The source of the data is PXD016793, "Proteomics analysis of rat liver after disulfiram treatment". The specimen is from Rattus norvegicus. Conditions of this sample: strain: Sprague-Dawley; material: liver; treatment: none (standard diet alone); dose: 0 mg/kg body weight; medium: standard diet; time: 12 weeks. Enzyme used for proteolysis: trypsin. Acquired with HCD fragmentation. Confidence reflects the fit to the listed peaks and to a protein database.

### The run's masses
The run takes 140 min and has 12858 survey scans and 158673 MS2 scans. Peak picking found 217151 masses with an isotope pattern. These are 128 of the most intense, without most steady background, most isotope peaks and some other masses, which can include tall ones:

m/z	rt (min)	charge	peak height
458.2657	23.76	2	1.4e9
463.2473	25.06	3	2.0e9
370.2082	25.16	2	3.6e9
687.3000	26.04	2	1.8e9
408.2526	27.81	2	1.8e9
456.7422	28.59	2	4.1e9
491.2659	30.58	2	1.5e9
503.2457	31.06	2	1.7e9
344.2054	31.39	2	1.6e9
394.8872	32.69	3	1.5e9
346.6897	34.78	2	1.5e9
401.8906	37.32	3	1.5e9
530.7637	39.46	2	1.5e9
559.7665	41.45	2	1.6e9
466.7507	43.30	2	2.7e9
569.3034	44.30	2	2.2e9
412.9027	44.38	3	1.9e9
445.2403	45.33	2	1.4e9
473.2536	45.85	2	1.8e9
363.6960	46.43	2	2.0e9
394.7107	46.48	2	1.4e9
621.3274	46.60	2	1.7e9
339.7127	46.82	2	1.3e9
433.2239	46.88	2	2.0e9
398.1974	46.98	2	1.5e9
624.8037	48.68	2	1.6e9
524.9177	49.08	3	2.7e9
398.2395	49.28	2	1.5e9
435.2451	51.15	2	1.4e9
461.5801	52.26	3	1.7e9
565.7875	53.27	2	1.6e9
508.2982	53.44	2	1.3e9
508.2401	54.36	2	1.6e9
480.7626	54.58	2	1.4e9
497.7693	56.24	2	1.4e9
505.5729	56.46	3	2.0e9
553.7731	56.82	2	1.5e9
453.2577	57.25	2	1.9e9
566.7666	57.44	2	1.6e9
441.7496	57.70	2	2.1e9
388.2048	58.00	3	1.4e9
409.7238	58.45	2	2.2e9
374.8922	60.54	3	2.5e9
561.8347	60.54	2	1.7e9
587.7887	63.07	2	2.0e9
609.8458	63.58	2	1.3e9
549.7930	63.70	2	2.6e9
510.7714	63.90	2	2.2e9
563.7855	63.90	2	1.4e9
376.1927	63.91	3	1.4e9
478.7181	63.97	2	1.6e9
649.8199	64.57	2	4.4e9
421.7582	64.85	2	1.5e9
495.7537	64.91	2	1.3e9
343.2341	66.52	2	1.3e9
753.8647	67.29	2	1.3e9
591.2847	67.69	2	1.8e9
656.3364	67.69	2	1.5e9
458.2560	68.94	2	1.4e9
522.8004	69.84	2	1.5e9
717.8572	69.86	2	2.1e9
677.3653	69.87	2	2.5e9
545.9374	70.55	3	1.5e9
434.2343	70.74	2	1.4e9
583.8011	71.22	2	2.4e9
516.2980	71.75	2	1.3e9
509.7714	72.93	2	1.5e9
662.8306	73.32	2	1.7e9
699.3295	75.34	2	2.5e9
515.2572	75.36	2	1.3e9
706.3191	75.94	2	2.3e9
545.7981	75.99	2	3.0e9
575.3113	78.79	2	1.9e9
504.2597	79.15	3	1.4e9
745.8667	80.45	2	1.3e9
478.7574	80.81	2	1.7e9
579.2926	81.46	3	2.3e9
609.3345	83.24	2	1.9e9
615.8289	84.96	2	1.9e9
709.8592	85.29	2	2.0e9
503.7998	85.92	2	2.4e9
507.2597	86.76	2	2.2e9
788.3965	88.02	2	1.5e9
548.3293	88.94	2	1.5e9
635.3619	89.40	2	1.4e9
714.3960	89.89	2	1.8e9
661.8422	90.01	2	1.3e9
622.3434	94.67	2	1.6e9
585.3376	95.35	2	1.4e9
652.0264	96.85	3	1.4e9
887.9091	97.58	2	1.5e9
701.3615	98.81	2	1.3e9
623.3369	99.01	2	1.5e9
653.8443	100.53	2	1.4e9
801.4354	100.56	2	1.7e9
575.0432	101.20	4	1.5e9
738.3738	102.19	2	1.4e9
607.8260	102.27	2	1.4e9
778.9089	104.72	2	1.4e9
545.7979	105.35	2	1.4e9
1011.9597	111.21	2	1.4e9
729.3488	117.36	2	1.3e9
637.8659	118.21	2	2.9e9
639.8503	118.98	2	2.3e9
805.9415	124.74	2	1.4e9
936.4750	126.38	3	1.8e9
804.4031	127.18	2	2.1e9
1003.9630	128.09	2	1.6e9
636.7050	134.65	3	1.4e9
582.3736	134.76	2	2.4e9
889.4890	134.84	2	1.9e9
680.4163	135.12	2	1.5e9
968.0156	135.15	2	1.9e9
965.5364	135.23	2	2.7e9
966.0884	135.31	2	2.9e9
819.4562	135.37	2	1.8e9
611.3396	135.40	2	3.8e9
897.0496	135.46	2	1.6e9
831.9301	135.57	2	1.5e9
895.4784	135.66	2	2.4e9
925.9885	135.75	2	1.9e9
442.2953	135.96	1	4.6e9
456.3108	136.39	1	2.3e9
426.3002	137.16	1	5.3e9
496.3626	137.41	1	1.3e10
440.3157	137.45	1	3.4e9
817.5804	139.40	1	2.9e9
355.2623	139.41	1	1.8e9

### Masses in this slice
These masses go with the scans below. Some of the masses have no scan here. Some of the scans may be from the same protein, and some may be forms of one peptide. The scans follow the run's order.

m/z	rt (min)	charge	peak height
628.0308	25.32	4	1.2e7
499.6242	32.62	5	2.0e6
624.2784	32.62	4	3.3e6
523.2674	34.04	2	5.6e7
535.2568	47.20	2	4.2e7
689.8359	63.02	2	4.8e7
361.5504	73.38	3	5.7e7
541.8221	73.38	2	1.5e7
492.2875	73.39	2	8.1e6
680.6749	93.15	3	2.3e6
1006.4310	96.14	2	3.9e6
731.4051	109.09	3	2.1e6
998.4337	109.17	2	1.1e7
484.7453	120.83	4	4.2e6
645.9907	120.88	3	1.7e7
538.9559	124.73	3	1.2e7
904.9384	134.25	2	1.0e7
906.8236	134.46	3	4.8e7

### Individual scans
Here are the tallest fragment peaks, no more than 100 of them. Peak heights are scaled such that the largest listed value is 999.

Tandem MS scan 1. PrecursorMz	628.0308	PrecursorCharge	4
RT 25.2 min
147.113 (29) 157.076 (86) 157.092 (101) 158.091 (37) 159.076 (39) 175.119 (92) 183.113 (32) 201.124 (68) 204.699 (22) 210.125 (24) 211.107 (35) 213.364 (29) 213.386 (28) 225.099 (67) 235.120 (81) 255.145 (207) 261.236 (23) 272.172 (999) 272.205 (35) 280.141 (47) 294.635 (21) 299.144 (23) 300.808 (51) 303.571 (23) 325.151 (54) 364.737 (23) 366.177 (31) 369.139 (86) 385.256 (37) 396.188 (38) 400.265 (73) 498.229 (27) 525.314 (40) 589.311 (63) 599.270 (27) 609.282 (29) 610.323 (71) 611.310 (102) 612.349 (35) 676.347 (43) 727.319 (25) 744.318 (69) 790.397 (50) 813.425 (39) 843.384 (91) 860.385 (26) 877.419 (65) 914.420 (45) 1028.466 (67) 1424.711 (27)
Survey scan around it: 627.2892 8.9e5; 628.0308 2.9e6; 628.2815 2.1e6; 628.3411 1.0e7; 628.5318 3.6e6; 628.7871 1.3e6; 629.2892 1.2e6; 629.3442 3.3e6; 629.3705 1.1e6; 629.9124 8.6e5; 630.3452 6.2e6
Ion assignments:
ion	m/z
y1	175.12
y2	272.17
y3	385.26
y5	589.31
y6	676.35
y8	877.42
b2	159.08
y1-NH3	158.09
y2-NH3	255.15
y5-CH4SO	525.31
y6-CH4SO	612.35
y8-CH4SO	813.43
y8-NH3	860.39
b6-H2O	599.27
int. HS	225.10
int. PH	235.12
Peptide: GTPHSHQPQHSDHDASNSGM[Oxidation]LPR, 90%
Source protein: Glutaminase liver isoform, mitochondrial (Gls2, P28492)

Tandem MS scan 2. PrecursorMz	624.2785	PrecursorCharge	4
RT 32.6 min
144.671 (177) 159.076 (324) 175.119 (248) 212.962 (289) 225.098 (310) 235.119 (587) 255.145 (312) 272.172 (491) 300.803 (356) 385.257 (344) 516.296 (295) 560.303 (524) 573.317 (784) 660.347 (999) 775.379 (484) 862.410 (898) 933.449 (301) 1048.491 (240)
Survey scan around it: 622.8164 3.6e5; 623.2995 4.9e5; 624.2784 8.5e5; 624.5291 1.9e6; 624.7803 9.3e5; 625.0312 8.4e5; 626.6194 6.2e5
Relative to scan 1, this peptide measures about 15.01 Da lighter. The peaks in common include scan 1's b2, y1, y2 and y3. Shifted by that mass: scan 1's y8 to 862.41.
Ion assignments:
ion	m/z
y1	175.12
y2	272.17
y3	385.26
y4	516.30
y5	573.32
y6	660.35
y7	775.38
y8	862.41
y9	933.45
b2	159.08
y2-NH3	255.15
int. HS	225.10
int. PH	235.12
Peptide: GTPHSHQPQHSDHDASN[Deamidated]SGMLPR, 99%
Source protein: Glutaminase liver isoform, mitochondrial (Gls2, P28492)

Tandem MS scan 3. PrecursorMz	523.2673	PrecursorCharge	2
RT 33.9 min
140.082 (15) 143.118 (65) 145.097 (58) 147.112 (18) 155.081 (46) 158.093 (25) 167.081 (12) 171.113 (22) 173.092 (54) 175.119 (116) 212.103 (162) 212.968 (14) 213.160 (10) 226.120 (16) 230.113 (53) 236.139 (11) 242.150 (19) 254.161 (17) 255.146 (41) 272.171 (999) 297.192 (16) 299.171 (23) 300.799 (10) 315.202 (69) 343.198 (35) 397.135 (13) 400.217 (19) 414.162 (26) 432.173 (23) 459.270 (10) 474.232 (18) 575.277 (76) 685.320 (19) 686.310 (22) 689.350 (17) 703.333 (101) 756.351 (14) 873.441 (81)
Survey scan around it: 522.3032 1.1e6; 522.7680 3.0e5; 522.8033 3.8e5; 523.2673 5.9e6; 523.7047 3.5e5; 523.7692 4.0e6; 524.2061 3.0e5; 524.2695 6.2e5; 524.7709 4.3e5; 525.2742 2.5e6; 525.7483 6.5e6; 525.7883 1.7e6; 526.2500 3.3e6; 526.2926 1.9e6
Ion assignments:
ion	m/z
y1	175.12
y2	272.17
y4	474.23
y5	575.28
y6	703.33
y8	873.44
b2	173.09
b3	230.11
b4	343.20
y1-NH3	158.09
y2-H2O	254.16
y2-NH3	255.15
y6-H2O	685.32
y6-NH3	686.31
b2-H2O	155.08
b3-H2O	212.10
b8-H2O	756.35
a2	145.10
a4	315.20
int. GL-CO	143.12
int. GL	171.11
int. LQ	242.15
int. GLQ	299.17
int. TGLQ	400.22
int. QTSD	432.17
Peptide: ATGLQTSDPR, 99%
Source protein: Glutaminase liver isoform, mitochondrial (Gls2, P28492)

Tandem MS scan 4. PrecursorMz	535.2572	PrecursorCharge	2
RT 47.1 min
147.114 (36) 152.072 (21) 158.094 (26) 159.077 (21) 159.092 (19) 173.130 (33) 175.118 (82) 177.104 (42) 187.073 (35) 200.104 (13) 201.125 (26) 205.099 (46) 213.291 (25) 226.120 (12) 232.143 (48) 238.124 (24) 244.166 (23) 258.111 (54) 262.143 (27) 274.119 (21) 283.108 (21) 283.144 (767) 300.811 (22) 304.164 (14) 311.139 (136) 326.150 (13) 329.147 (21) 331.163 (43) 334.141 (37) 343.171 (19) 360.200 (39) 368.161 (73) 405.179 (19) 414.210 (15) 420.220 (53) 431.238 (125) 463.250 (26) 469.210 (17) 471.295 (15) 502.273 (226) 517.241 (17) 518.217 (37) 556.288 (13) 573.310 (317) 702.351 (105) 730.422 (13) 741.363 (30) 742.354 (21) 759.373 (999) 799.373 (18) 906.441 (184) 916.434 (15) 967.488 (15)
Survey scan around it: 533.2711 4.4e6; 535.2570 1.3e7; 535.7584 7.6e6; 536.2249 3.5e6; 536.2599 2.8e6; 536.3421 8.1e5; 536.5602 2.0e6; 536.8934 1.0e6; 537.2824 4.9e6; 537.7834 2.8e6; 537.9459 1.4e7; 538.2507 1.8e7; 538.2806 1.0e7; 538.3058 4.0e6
Ion assignments:
ion	m/z
y1	175.12
y2	232.14
y3	360.20
y4	431.24
y5	502.27
y6	573.31
y7	702.35
y8	759.37
y9	906.44
b2	311.14
b3	368.16
y1-NH3	158.09
y3-NH3	343.17
y4-NH3	414.21
y6-NH3	556.29
y8-H2O	741.36
y8-NH3	742.35
a2	283.14
int. GE-CO	159.08
int. FG-CO	177.10
int. GE	187.07
int. AQ	200.10
int. FG	205.10
int. GEA	258.11
int. GEAA	329.15
int. FGE	334.14
int. FGEA	405.18
Peptide: YFGEAAAQGR, 99%
Source protein: Glutaminase liver isoform, mitochondrial (Gls2, P28492)

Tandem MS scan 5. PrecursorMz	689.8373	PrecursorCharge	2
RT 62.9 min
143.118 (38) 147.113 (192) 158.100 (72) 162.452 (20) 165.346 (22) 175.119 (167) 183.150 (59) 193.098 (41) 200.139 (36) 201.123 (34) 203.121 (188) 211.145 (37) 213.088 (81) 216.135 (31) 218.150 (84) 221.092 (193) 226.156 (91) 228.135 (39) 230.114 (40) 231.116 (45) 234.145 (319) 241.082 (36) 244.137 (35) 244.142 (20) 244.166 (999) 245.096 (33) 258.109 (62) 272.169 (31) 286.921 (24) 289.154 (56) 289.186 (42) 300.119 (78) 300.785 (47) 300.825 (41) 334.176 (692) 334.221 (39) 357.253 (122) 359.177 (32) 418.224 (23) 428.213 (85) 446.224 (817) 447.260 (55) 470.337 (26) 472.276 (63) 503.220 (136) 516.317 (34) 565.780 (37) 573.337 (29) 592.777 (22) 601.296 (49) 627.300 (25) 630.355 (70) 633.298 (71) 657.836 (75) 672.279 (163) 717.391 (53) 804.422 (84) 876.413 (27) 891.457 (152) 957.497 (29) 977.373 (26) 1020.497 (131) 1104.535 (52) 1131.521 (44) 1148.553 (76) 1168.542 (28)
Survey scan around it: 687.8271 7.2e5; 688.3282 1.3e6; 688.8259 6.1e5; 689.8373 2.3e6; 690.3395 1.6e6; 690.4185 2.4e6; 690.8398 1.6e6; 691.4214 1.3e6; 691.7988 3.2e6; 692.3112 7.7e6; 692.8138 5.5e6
Ion assignments:
ion	m/z
y1	175.12
y4	516.32
y5	573.34
y6	630.36
y7	717.39
y8	804.42
y9	891.46
y9++	446.22
y10	1020.50
y11	1148.55
b2	231.12
b3	359.18
y11-NH3	1131.52
y11-H2O++	565.78
a2	203.12
int. GGL	228.14
Peptide: MVQESSSGGLLDR, 99%
Source protein: Glutaminase liver isoform, mitochondrial (Gls2, P28492)

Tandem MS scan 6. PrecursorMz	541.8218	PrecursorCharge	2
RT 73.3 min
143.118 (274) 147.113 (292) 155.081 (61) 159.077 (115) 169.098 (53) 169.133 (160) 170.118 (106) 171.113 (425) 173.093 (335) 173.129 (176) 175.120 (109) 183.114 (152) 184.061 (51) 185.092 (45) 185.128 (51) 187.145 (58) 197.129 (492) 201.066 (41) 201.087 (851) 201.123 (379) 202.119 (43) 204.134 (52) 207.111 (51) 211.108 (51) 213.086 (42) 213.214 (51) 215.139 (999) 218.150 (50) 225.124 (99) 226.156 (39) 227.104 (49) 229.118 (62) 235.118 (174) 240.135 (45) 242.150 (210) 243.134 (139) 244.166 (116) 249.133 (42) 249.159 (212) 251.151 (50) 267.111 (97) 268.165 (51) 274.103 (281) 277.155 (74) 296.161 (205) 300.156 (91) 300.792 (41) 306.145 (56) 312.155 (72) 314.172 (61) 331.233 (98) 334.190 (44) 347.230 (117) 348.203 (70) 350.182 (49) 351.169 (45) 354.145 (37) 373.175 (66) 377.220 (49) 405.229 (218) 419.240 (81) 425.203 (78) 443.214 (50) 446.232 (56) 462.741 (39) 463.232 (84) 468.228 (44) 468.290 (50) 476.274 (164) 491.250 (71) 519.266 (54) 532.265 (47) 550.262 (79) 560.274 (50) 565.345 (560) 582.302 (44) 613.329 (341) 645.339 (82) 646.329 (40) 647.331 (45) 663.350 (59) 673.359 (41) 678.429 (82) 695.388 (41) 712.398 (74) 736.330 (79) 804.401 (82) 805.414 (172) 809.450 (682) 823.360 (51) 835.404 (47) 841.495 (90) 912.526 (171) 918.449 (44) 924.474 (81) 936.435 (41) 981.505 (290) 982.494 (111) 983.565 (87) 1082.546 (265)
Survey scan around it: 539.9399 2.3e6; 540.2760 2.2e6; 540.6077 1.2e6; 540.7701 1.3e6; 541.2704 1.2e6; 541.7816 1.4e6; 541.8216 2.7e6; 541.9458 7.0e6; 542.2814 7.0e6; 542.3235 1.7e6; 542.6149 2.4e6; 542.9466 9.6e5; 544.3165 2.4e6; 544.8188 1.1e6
Ion assignments:
ion	m/z
y1	147.11
y2	218.15
y3	331.23
y4	468.29
y5	565.35
y6	678.43
y7	841.50
y8	912.53
y9	983.57
b2	171.11
b3	242.15
y2-NH3	201.12
a2	143.12
int. AAY	306.15
int. IPH	348.20
int. PHLA	419.24
Peptide: VAAYIPHLAK, 99%
Source protein: Glutaminase liver isoform, mitochondrial (Gls2, P28492)
Likely also present: EIAEVTGDPVHESLK, charge 3, m/z 541.95; its peaks: b2 243.13, b3 314.17, y3 347.23, b4 443.21, y4 476.27, y5 613.33, y6 712.40, y7 809.45, y8 924.47, y9 981.51, y10 1082.55

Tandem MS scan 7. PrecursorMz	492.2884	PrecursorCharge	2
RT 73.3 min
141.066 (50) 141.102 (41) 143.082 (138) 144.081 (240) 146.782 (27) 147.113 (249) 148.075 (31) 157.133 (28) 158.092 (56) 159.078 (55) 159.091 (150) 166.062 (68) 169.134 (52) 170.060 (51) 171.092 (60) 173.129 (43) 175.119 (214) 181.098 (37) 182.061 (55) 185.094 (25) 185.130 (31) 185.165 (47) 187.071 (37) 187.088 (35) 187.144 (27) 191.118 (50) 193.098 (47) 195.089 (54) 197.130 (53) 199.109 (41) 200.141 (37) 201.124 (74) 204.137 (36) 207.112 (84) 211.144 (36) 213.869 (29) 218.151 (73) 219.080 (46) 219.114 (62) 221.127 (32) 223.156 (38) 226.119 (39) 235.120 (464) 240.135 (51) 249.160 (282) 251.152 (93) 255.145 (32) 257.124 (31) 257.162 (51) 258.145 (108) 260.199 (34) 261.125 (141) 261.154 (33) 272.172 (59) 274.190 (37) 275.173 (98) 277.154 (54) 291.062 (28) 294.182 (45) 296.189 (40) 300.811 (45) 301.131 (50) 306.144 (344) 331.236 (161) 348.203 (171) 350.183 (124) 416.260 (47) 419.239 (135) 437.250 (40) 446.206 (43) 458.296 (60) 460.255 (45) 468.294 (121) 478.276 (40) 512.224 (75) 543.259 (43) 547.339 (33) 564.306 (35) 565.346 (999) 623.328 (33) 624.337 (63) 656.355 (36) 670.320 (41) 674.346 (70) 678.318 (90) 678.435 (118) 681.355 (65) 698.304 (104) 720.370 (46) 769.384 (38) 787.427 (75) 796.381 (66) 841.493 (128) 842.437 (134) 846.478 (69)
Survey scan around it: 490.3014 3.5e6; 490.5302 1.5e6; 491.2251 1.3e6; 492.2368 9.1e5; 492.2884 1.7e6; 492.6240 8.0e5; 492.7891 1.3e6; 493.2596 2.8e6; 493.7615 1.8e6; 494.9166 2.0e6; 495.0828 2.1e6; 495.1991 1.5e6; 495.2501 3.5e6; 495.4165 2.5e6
Compared with scan 6, the neutral mass is about 99.07 Da lighter. The two peak together, so the shorter may have broken off the longer in the ion source. The peaks in common include that scan's y1, y2, y3, y4, y5, y6 and y7. Moved by the same mass: scan 6's b3 to 143.08 (b2 here).
Ion assignments:
ion	m/z
y1	147.11
y2	218.15
y3	331.24
y4	468.29
y5	565.35
y6	678.44
y7	841.49
b2	143.08
b3	306.14
b8++	419.24
y2-H2O	200.14
y2-NH3	201.12
int. IPH	348.20
Peptide: AAYIPHLAK, 99%
Source protein: Glutaminase liver isoform, mitochondrial (Gls2, P28492)

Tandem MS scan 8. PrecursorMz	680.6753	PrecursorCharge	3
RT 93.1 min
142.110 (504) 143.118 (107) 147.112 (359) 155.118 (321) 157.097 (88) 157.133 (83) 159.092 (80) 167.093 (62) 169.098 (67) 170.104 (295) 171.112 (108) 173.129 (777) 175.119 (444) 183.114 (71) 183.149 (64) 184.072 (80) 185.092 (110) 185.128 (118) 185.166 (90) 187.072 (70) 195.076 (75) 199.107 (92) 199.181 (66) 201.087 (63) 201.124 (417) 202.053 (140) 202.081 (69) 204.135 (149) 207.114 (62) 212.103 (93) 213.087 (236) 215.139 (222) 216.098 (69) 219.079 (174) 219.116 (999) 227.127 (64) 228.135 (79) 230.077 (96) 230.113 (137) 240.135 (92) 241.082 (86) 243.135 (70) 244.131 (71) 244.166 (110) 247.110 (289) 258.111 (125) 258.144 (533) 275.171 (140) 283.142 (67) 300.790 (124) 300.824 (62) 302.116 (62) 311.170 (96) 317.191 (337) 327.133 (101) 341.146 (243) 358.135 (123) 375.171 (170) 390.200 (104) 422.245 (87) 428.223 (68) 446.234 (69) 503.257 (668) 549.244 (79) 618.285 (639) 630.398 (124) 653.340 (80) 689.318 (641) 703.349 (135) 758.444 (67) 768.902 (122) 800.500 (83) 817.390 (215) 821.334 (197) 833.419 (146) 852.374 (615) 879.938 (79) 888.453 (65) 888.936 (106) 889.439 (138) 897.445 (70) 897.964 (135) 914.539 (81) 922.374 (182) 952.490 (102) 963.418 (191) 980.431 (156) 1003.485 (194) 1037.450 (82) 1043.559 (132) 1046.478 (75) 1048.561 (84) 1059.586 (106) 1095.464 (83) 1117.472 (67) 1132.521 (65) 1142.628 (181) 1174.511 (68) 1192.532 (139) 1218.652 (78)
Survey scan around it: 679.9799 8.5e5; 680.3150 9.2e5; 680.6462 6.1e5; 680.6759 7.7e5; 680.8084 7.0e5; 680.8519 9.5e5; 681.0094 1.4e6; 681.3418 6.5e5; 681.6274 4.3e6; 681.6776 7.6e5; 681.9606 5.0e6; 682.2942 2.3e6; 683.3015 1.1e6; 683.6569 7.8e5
Ion assignments:
ion	m/z
y1	147.11
y2	275.17
y3	422.25
y8	1048.56
y14++	768.90
y15++	833.42
y16++	897.45
b2	247.11
b3	375.17
y2-NH3	258.14
y16-H2O++	888.45
y16-NH3++	888.94
b2-CH4SO	183.11
b3-CH4SO	311.17
a2	219.12
y16-NH3++ isotope	889.44
Peptide: M[Oxidation]VQESSSGGLLDRELFQK, 90%
Source protein: Glutaminase liver isoform, mitochondrial (Gls2, P28492)

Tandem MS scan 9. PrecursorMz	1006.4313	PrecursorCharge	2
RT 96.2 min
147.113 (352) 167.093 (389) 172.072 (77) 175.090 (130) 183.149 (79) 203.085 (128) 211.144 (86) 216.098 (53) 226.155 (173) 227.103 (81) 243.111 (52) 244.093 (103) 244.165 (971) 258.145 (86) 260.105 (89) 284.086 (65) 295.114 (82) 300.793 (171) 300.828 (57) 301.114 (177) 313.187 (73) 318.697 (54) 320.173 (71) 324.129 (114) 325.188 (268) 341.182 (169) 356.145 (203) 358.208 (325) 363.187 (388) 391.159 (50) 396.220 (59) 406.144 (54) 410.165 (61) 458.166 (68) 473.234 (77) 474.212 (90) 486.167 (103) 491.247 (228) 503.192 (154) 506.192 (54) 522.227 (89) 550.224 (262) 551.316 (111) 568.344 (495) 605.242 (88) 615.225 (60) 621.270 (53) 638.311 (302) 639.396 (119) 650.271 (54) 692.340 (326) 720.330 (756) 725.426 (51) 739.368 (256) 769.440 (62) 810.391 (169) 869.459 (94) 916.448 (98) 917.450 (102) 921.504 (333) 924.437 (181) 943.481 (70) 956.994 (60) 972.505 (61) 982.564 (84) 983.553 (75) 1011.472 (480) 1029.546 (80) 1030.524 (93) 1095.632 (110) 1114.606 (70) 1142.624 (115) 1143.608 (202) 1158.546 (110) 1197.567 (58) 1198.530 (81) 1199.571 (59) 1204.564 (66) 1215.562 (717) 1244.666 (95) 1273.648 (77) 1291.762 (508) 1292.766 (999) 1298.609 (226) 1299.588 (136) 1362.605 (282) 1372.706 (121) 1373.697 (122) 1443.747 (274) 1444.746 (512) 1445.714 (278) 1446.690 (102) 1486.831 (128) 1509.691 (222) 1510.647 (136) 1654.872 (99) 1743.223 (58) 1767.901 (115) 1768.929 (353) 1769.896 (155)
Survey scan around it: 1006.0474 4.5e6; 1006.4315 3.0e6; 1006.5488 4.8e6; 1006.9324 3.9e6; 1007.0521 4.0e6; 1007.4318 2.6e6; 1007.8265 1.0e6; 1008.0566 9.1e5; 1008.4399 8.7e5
Ion assignments:
ion	m/z
y1	147.11
y3	363.19
y4	491.25
y5	638.31
y6	739.37
y7	810.39
y8	924.44
y9	1011.47
y10	1158.55
y11	1215.56
y12	1362.61
y13	1509.69
b2	203.09
b3	260.11
b5	503.19
b6	650.27
y2-H2O	258.15
y4-H2O	473.23
y4-NH3	474.21
y11-H2O	1197.57
y11-NH3	1198.53
b4-H2O	356.15
b5-NH3	486.17
a2	175.09
int. AGN	243.11
int. GNE	301.11
int. NEF	391.16
Peptide: MAGNEFM[Oxidation]GFSNATFQSEK, 99%
Source protein: Glutaminase liver isoform, mitochondrial (Gls2, P28492)

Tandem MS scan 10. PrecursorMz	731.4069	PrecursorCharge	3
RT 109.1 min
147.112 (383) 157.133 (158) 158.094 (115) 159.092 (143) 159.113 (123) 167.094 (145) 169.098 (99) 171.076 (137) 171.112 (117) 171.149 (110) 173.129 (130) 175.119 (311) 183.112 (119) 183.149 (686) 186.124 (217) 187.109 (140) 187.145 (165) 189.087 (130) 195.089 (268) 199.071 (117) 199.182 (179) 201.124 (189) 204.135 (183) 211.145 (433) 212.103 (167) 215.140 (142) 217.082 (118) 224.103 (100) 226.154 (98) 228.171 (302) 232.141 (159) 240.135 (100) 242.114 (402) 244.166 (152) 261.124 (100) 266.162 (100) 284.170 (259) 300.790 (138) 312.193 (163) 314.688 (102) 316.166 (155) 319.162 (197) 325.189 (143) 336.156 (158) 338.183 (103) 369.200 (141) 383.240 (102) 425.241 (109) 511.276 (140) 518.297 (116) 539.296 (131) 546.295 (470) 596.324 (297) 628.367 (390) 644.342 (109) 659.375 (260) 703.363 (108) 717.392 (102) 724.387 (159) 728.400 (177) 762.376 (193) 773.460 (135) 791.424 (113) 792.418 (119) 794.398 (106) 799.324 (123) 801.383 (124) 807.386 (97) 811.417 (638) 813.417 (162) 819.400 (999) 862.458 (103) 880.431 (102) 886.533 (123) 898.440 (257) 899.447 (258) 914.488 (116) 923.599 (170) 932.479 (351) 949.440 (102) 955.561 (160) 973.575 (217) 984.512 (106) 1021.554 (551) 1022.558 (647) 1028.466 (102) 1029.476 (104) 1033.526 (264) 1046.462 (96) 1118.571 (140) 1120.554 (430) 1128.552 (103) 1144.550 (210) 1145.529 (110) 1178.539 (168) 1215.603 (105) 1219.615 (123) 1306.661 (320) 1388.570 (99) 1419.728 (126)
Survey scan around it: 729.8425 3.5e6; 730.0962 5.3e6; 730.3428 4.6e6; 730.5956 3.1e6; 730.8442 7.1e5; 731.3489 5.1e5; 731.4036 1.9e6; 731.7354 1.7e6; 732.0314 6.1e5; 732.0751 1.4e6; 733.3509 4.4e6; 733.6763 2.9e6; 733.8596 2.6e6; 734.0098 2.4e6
Ion assignments:
ion	m/z
y1	147.11
y2	284.17
y3	383.24
y4	546.30
y6	762.38
y7	819.40
y8	932.48
y9	1033.53
y10	1120.55
y11	1219.62
y12	1306.66
y13	1419.73
b2	228.17
b7	773.46
b8	886.53
b9	973.58
y2-H2O	266.16
y7-H2O	801.38
y8-H2O	914.49
b2-NH3	211.15
b9-H2O	955.56
int. PLT	312.19
int. TYA	336.16
int. PLTYAI	659.38
Peptide: VKPLTYAISVSTLGTDYVHK, 99%
Source protein: Glutaminase liver isoform, mitochondrial (Gls2, P28492)

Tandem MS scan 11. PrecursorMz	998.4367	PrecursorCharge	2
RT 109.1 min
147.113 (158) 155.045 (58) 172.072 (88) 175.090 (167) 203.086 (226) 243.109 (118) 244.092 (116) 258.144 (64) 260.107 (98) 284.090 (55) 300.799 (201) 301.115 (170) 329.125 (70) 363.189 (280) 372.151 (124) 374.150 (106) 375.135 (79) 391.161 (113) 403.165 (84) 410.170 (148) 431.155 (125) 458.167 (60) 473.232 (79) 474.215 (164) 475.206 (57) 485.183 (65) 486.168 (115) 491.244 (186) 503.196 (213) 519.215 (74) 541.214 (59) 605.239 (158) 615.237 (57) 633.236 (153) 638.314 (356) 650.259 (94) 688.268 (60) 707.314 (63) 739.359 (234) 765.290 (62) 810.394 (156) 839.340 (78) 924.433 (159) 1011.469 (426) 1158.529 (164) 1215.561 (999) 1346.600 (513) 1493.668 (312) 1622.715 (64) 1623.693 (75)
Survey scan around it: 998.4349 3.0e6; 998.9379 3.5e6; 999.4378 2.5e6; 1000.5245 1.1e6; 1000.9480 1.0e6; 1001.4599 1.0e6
Against scan 9, this peptide measures about 15.99 Da lighter. The peaks in common include that scan's y4, y5, y6, y7, y8, y9, y10 and y11. Moved by the same mass: scan 9's y12 to 1346.60.
Ion assignments:
ion	m/z
y1	147.11
y3	363.19
y4	491.24
y5	638.31
y6	739.36
y7	810.39
y8	924.43
y9	1011.47
y10	1158.53
y11	1215.56
y12	1346.60
y13	1493.67
y14	1622.72
b2	203.09
b3	260.11
b4	374.15
b5	503.20
b6	650.26
y2-H2O	258.14
y4-H2O	473.23
y4-NH3	474.22
b5-H2O	485.18
b5-NH3	486.17
b6-NH3	633.24
a2	175.09
int. GN	172.07
int. AGN	243.11
int. NE	244.09
int. GNE	301.12
int. AGNE	372.15
int. NEF	391.16
Peptide: MAGNEFMGFSNATFQSEK, 99%
Source protein: Glutaminase liver isoform, mitochondrial (Gls2, P28492)

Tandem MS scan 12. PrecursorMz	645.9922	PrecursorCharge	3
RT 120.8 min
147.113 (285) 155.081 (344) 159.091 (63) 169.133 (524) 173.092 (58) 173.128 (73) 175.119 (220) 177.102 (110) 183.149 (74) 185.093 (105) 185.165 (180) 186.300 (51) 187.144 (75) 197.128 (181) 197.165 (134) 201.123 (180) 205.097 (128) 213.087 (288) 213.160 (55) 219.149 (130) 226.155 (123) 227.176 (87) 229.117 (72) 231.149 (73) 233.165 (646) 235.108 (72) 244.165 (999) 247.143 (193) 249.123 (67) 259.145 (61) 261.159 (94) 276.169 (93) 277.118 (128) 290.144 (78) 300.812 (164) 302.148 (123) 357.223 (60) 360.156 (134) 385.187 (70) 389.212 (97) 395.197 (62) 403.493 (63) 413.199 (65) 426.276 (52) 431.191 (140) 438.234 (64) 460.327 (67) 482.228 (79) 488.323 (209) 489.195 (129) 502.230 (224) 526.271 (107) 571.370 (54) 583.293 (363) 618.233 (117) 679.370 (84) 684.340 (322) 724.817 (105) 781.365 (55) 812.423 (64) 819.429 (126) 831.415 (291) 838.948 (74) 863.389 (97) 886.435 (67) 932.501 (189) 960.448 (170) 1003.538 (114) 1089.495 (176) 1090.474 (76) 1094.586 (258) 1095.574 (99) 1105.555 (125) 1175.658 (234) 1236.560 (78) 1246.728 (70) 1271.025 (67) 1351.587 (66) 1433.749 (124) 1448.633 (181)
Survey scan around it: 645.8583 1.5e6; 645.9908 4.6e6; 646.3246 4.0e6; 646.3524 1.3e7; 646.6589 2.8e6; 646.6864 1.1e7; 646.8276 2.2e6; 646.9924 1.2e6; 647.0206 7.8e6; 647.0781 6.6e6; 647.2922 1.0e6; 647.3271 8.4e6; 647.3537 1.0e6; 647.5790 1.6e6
Ion assignments:
ion	m/z
y1	175.12
y2	290.14
y3	389.21
y4	526.27
y5	583.29
y6	684.34
y7	831.42
y8	960.45
y9	1089.50
y10	1236.56
y11	1351.59
y12	1448.63
y12++	724.82
y13++	781.37
b2	276.17
b4	488.32
b9	1105.56
b2-NH3	259.15
b3-H2O	357.22
a4	460.33
int. PDF	360.16
int. PDFE	489.20
Peptide: KFVIPDFEEFTGHVDR, 99%
Source protein: Glutaminase liver isoform, mitochondrial (Gls2, P28492)

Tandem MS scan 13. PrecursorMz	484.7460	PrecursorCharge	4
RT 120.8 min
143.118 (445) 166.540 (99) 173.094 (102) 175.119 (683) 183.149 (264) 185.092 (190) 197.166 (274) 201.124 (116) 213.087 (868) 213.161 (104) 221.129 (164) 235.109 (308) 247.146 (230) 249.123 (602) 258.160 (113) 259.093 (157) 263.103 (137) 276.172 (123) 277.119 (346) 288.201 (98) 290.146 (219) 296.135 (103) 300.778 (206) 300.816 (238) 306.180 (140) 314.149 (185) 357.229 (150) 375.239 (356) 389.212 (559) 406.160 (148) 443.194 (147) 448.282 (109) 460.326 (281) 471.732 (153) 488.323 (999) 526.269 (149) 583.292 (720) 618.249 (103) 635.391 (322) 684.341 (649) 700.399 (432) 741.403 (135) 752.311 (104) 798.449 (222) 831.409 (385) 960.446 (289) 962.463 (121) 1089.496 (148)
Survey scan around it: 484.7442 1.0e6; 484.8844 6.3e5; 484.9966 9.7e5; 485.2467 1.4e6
Same neutral mass as scan 12, in a different charge state and at about the same time. Shared peaks include scan 12's y2, y3, y4, y5, y6, y7, y8 and y9.
Ion assignments:
ion	m/z
y1	175.12
y2	290.15
y3	389.21
y4	526.27
y5	583.29
y6	684.34
y7	831.41
y8	960.45
y9	1089.50
b2	276.17
b3	375.24
b4	488.32
b6	700.40
b2-H2O	258.16
b3-H2O	357.23
a4	460.33
int. PD-CO	185.09
int. PD	213.09
int. VI	213.16
int. FT-CO	221.13
int. DF-CO	235.11
int. FV	247.15
int. FT	249.12
int. EE	259.09
int. DF	263.10
int. FE	277.12
int. TGH	296.14
int. FEE	406.16
Peptide: KFVIPDFEEFTGHVDR, 99%
Source protein: Glutaminase liver isoform, mitochondrial (Gls2, P28492)

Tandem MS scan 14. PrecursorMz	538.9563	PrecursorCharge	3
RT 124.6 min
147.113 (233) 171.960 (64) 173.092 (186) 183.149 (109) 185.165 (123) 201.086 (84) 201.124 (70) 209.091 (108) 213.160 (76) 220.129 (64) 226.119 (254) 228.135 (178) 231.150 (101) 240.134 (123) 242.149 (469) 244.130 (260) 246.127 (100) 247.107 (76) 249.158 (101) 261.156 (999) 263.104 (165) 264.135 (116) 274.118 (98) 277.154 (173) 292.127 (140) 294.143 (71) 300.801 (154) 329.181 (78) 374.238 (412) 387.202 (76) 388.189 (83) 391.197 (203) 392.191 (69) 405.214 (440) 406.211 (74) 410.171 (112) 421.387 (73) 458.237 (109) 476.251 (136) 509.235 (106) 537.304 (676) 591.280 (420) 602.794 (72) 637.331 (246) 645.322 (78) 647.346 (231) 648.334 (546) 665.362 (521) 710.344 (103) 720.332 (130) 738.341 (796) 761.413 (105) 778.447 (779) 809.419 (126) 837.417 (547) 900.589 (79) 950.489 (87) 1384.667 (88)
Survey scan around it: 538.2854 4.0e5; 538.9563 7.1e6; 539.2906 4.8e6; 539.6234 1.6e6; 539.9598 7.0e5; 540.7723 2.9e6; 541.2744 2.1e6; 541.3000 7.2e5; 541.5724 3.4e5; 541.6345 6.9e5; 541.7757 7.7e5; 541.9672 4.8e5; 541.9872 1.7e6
Ion assignments:
ion	m/z
y1	147.11
y2	261.16
y3	374.24
y4	537.30
y5	665.36
y6	778.45
b2	201.09
b3	329.18
b4	476.25
b5	591.28
b6	738.34
b7	837.42
b8	950.49
y2-NH3	244.13
y5-NH3	648.33
y6-NH3	761.41
b4-H2O	458.24
b6-H2O	720.33
a2	173.09
a7	809.42
int. VL-CO	185.17
int. VL	213.16
int. LN	228.14
int. LQ	242.15
int. YL-CO	249.16
int. FD	263.10
int. QY-CO	264.14
int. YL	277.15
int. QY	292.13
int. EKF-H2O	387.20
int. KFD	391.20
int. EKF	405.21
int. FDF	410.17
Peptide: AEKFDFVLQYLNK, 99%
Source protein: Glutaminase liver isoform, mitochondrial (Gls2, P28492)

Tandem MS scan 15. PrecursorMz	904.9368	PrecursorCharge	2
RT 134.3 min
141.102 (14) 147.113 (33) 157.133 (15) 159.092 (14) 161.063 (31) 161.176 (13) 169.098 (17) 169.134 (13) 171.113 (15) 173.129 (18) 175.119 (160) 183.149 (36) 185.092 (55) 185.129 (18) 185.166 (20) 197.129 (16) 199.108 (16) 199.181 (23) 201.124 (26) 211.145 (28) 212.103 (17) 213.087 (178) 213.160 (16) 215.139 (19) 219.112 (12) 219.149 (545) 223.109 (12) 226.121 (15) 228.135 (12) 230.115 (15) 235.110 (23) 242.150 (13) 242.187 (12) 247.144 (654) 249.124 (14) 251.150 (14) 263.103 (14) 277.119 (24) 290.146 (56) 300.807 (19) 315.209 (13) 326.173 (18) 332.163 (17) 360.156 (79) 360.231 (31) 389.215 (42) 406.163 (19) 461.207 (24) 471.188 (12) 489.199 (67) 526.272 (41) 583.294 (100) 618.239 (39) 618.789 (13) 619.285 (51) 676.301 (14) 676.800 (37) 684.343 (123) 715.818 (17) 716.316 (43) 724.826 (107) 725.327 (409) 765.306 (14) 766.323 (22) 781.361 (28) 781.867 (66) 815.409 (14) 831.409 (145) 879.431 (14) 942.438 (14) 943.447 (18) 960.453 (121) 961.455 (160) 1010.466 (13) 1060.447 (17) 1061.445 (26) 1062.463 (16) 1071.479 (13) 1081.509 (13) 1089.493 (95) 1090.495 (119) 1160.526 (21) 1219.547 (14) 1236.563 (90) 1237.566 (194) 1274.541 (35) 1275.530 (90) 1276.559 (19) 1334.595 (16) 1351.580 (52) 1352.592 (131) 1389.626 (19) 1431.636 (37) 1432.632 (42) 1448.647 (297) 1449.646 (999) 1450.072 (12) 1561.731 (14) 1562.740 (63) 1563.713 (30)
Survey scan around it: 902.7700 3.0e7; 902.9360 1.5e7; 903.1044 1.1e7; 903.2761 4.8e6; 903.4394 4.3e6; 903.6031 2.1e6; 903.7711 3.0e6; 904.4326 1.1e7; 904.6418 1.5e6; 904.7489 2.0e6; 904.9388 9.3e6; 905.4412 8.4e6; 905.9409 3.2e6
Ion assignments:
ion	m/z
y1	175.12
y2	290.15
y3	389.22
y4	526.27
y5	583.29
y6	684.34
y7	831.41
y8	960.45
y9	1089.49
y10	1236.56
y10++	618.79
y11	1351.58
y11++	676.30
y12	1448.65
y12++	724.83
y13	1561.73
y13++	781.36
b2	247.14
b3	360.23
y8-H2O	942.44
y9-H2O	1071.48
y10-NH3	1219.55
y12-H2O++	715.82
y12-NH3++	716.32
a2	219.15
int. IP-CO	183.15
int. PD-CO	185.09
int. VI-CO	185.17
int. IP	211.15
int. PD	213.09
int. VI	213.16
int. FT	249.12
int. DF	263.10
int. FE	277.12
int. IPD	326.17
int. PDF	360.16
int. FEE	406.16
int. PDFE	489.20
int. PDFEE	618.24
int. PDFEEF	765.31
y11++ isotope	676.80
y12++ isotope	725.33
y13++ isotope	781.87
y8-H2O isotope	943.45
y8 isotope	961.46
y9 isotope	1090.50
y10 isotope	1237.57
y11 isotope	1352.59
y12 isotope	1449.65
y13 isotope	1562.74
Peptide: FVIPDFEEFTGHVDR via the M+1 peak, 99%
Source protein: Glutaminase liver isoform, mitochondrial (Gls2, P28492)

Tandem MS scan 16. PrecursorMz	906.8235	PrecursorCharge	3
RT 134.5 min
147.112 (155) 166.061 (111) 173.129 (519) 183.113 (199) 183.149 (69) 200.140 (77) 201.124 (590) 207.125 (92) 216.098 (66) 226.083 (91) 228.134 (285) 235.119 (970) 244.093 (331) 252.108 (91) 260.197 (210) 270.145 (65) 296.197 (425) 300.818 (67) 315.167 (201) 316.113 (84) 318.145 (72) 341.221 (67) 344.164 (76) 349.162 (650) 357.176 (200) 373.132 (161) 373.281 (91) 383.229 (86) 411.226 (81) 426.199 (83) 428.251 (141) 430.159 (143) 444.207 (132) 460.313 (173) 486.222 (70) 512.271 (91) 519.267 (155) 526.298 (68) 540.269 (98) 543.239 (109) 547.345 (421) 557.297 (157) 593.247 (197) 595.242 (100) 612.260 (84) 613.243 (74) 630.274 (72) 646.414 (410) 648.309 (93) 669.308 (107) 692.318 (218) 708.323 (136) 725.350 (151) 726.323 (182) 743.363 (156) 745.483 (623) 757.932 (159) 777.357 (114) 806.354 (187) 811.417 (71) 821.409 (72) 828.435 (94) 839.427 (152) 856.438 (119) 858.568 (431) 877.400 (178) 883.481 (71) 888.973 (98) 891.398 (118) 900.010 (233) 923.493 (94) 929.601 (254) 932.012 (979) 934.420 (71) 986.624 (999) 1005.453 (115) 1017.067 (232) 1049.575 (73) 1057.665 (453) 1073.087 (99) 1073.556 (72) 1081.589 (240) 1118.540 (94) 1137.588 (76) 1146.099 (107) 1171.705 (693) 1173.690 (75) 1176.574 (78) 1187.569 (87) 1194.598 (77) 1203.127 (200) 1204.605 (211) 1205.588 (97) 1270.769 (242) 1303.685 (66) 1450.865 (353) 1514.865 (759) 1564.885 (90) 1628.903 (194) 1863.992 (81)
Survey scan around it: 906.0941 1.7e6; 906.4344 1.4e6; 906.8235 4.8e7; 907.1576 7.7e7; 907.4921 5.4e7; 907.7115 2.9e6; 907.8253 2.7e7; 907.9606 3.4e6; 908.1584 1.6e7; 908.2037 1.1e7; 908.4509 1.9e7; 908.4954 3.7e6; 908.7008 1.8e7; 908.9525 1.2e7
Ion assignments:
ion	m/z
y1	147.11
y2	260.20
y3	373.28
y4	460.31
y5	547.35
y6	646.41
y7	745.48
y8	858.57
y9	929.60
y10	986.62
y11	1057.67
y12	1171.71
y13	1270.77
y15	1514.87
y15++	757.93
y16	1628.90
y17++	883.48
y18++	932.01
y20++	1017.07
y21++	1081.59
y22++	1146.10
y23++	1203.13
b2	201.12
b4	428.25
b5	557.30
b7	743.36
b8	856.44
b11	1204.61
y15-CH4SO	1450.87
y18-CH4SO++	900.01
y18-NH3++	923.49
y21-NH3++	1073.09
y22-NH3++	1137.59
b2-H2O	183.11
b3-H2O	296.20
b4-NH3	411.23
b5-NH3	540.27
b6-NH3	669.31
b7-H2O	725.35
b7-NH3	726.32
b8-NH3	839.43
b11-NH3	1187.57
a2	173.13
int. LN-CO	200.14
int. PH-CO	207.13
int. NE-CO	216.10
int. NE-H2O	226.08
int. LN	228.13
int. PH	235.12
int. NE	244.09
int. HN	252.11
int. SLN	315.17
int. EEG	316.11
int. GAIV	341.22
int. PM[Oxidation]V	344.16
int. PHN	349.16
int. LNE	357.18
int. NEEG	430.16
int. SLNE	444.21
int. LNEE	486.22
int. PHNPM[Oxidation]	593.25
int. PHNPM[Oxidation]V	692.32
Peptide: LSLNEEGIPHNPM[Oxidation]VNAGAIVVSSLIK, 99%
Source protein: Glutaminase liver isoform, mitochondrial (Gls2, P28492)

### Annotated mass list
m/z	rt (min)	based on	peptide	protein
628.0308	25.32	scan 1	GTPHSHQPQHSDHDASNSGM[Oxidation]LPR	Gls2
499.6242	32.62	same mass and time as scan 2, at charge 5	GTPHSHQPQHSDHDASN[Deamidated]SGMLPR	Gls2
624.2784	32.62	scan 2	GTPHSHQPQHSDHDASN[Deamidated]SGMLPR	Gls2
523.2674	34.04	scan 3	ATGLQTSDPR	Gls2
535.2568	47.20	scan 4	YFGEAAAQGR	Gls2
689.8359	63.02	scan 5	MVQESSSGGLLDR	Gls2
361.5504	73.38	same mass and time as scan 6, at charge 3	VAAYIPHLAK	Gls2
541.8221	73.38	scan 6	VAAYIPHLAK	Gls2
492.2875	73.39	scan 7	AAYIPHLAK	Gls2
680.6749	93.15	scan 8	M[Oxidation]VQESSSGGLLDRELFQK	Gls2
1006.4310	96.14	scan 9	MAGNEFM[Oxidation]GFSNATFQSEK	Gls2
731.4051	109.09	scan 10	VKPLTYAISVSTLGTDYVHK	Gls2
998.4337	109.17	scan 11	MAGNEFMGFSNATFQSEK	Gls2
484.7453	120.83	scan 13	KFVIPDFEEFTGHVDR	Gls2
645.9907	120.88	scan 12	KFVIPDFEEFTGHVDR	Gls2
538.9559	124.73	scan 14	AEKFDFVLQYLNK	Gls2
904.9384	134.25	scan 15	FVIPDFEEFTGHVDR via the M+1 peak	Gls2
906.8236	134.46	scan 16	LSLNEEGIPHNPM[Oxidation]VNAGAIVVSSLIK	Gls2

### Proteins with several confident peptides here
- Scans 1, 2, 3, 4, 5, 6, 7, 8, 9, 10, 11, 12, 13, 14, 15 and 16: 13 peptides of Glutaminase liver isoform, mitochondrial (Gls2, P28492). These scans cover residues 39-71, 98-107, 118-135, 151-166, 179-188, 221-240, 254-279 and 285-315 of its 602 residues.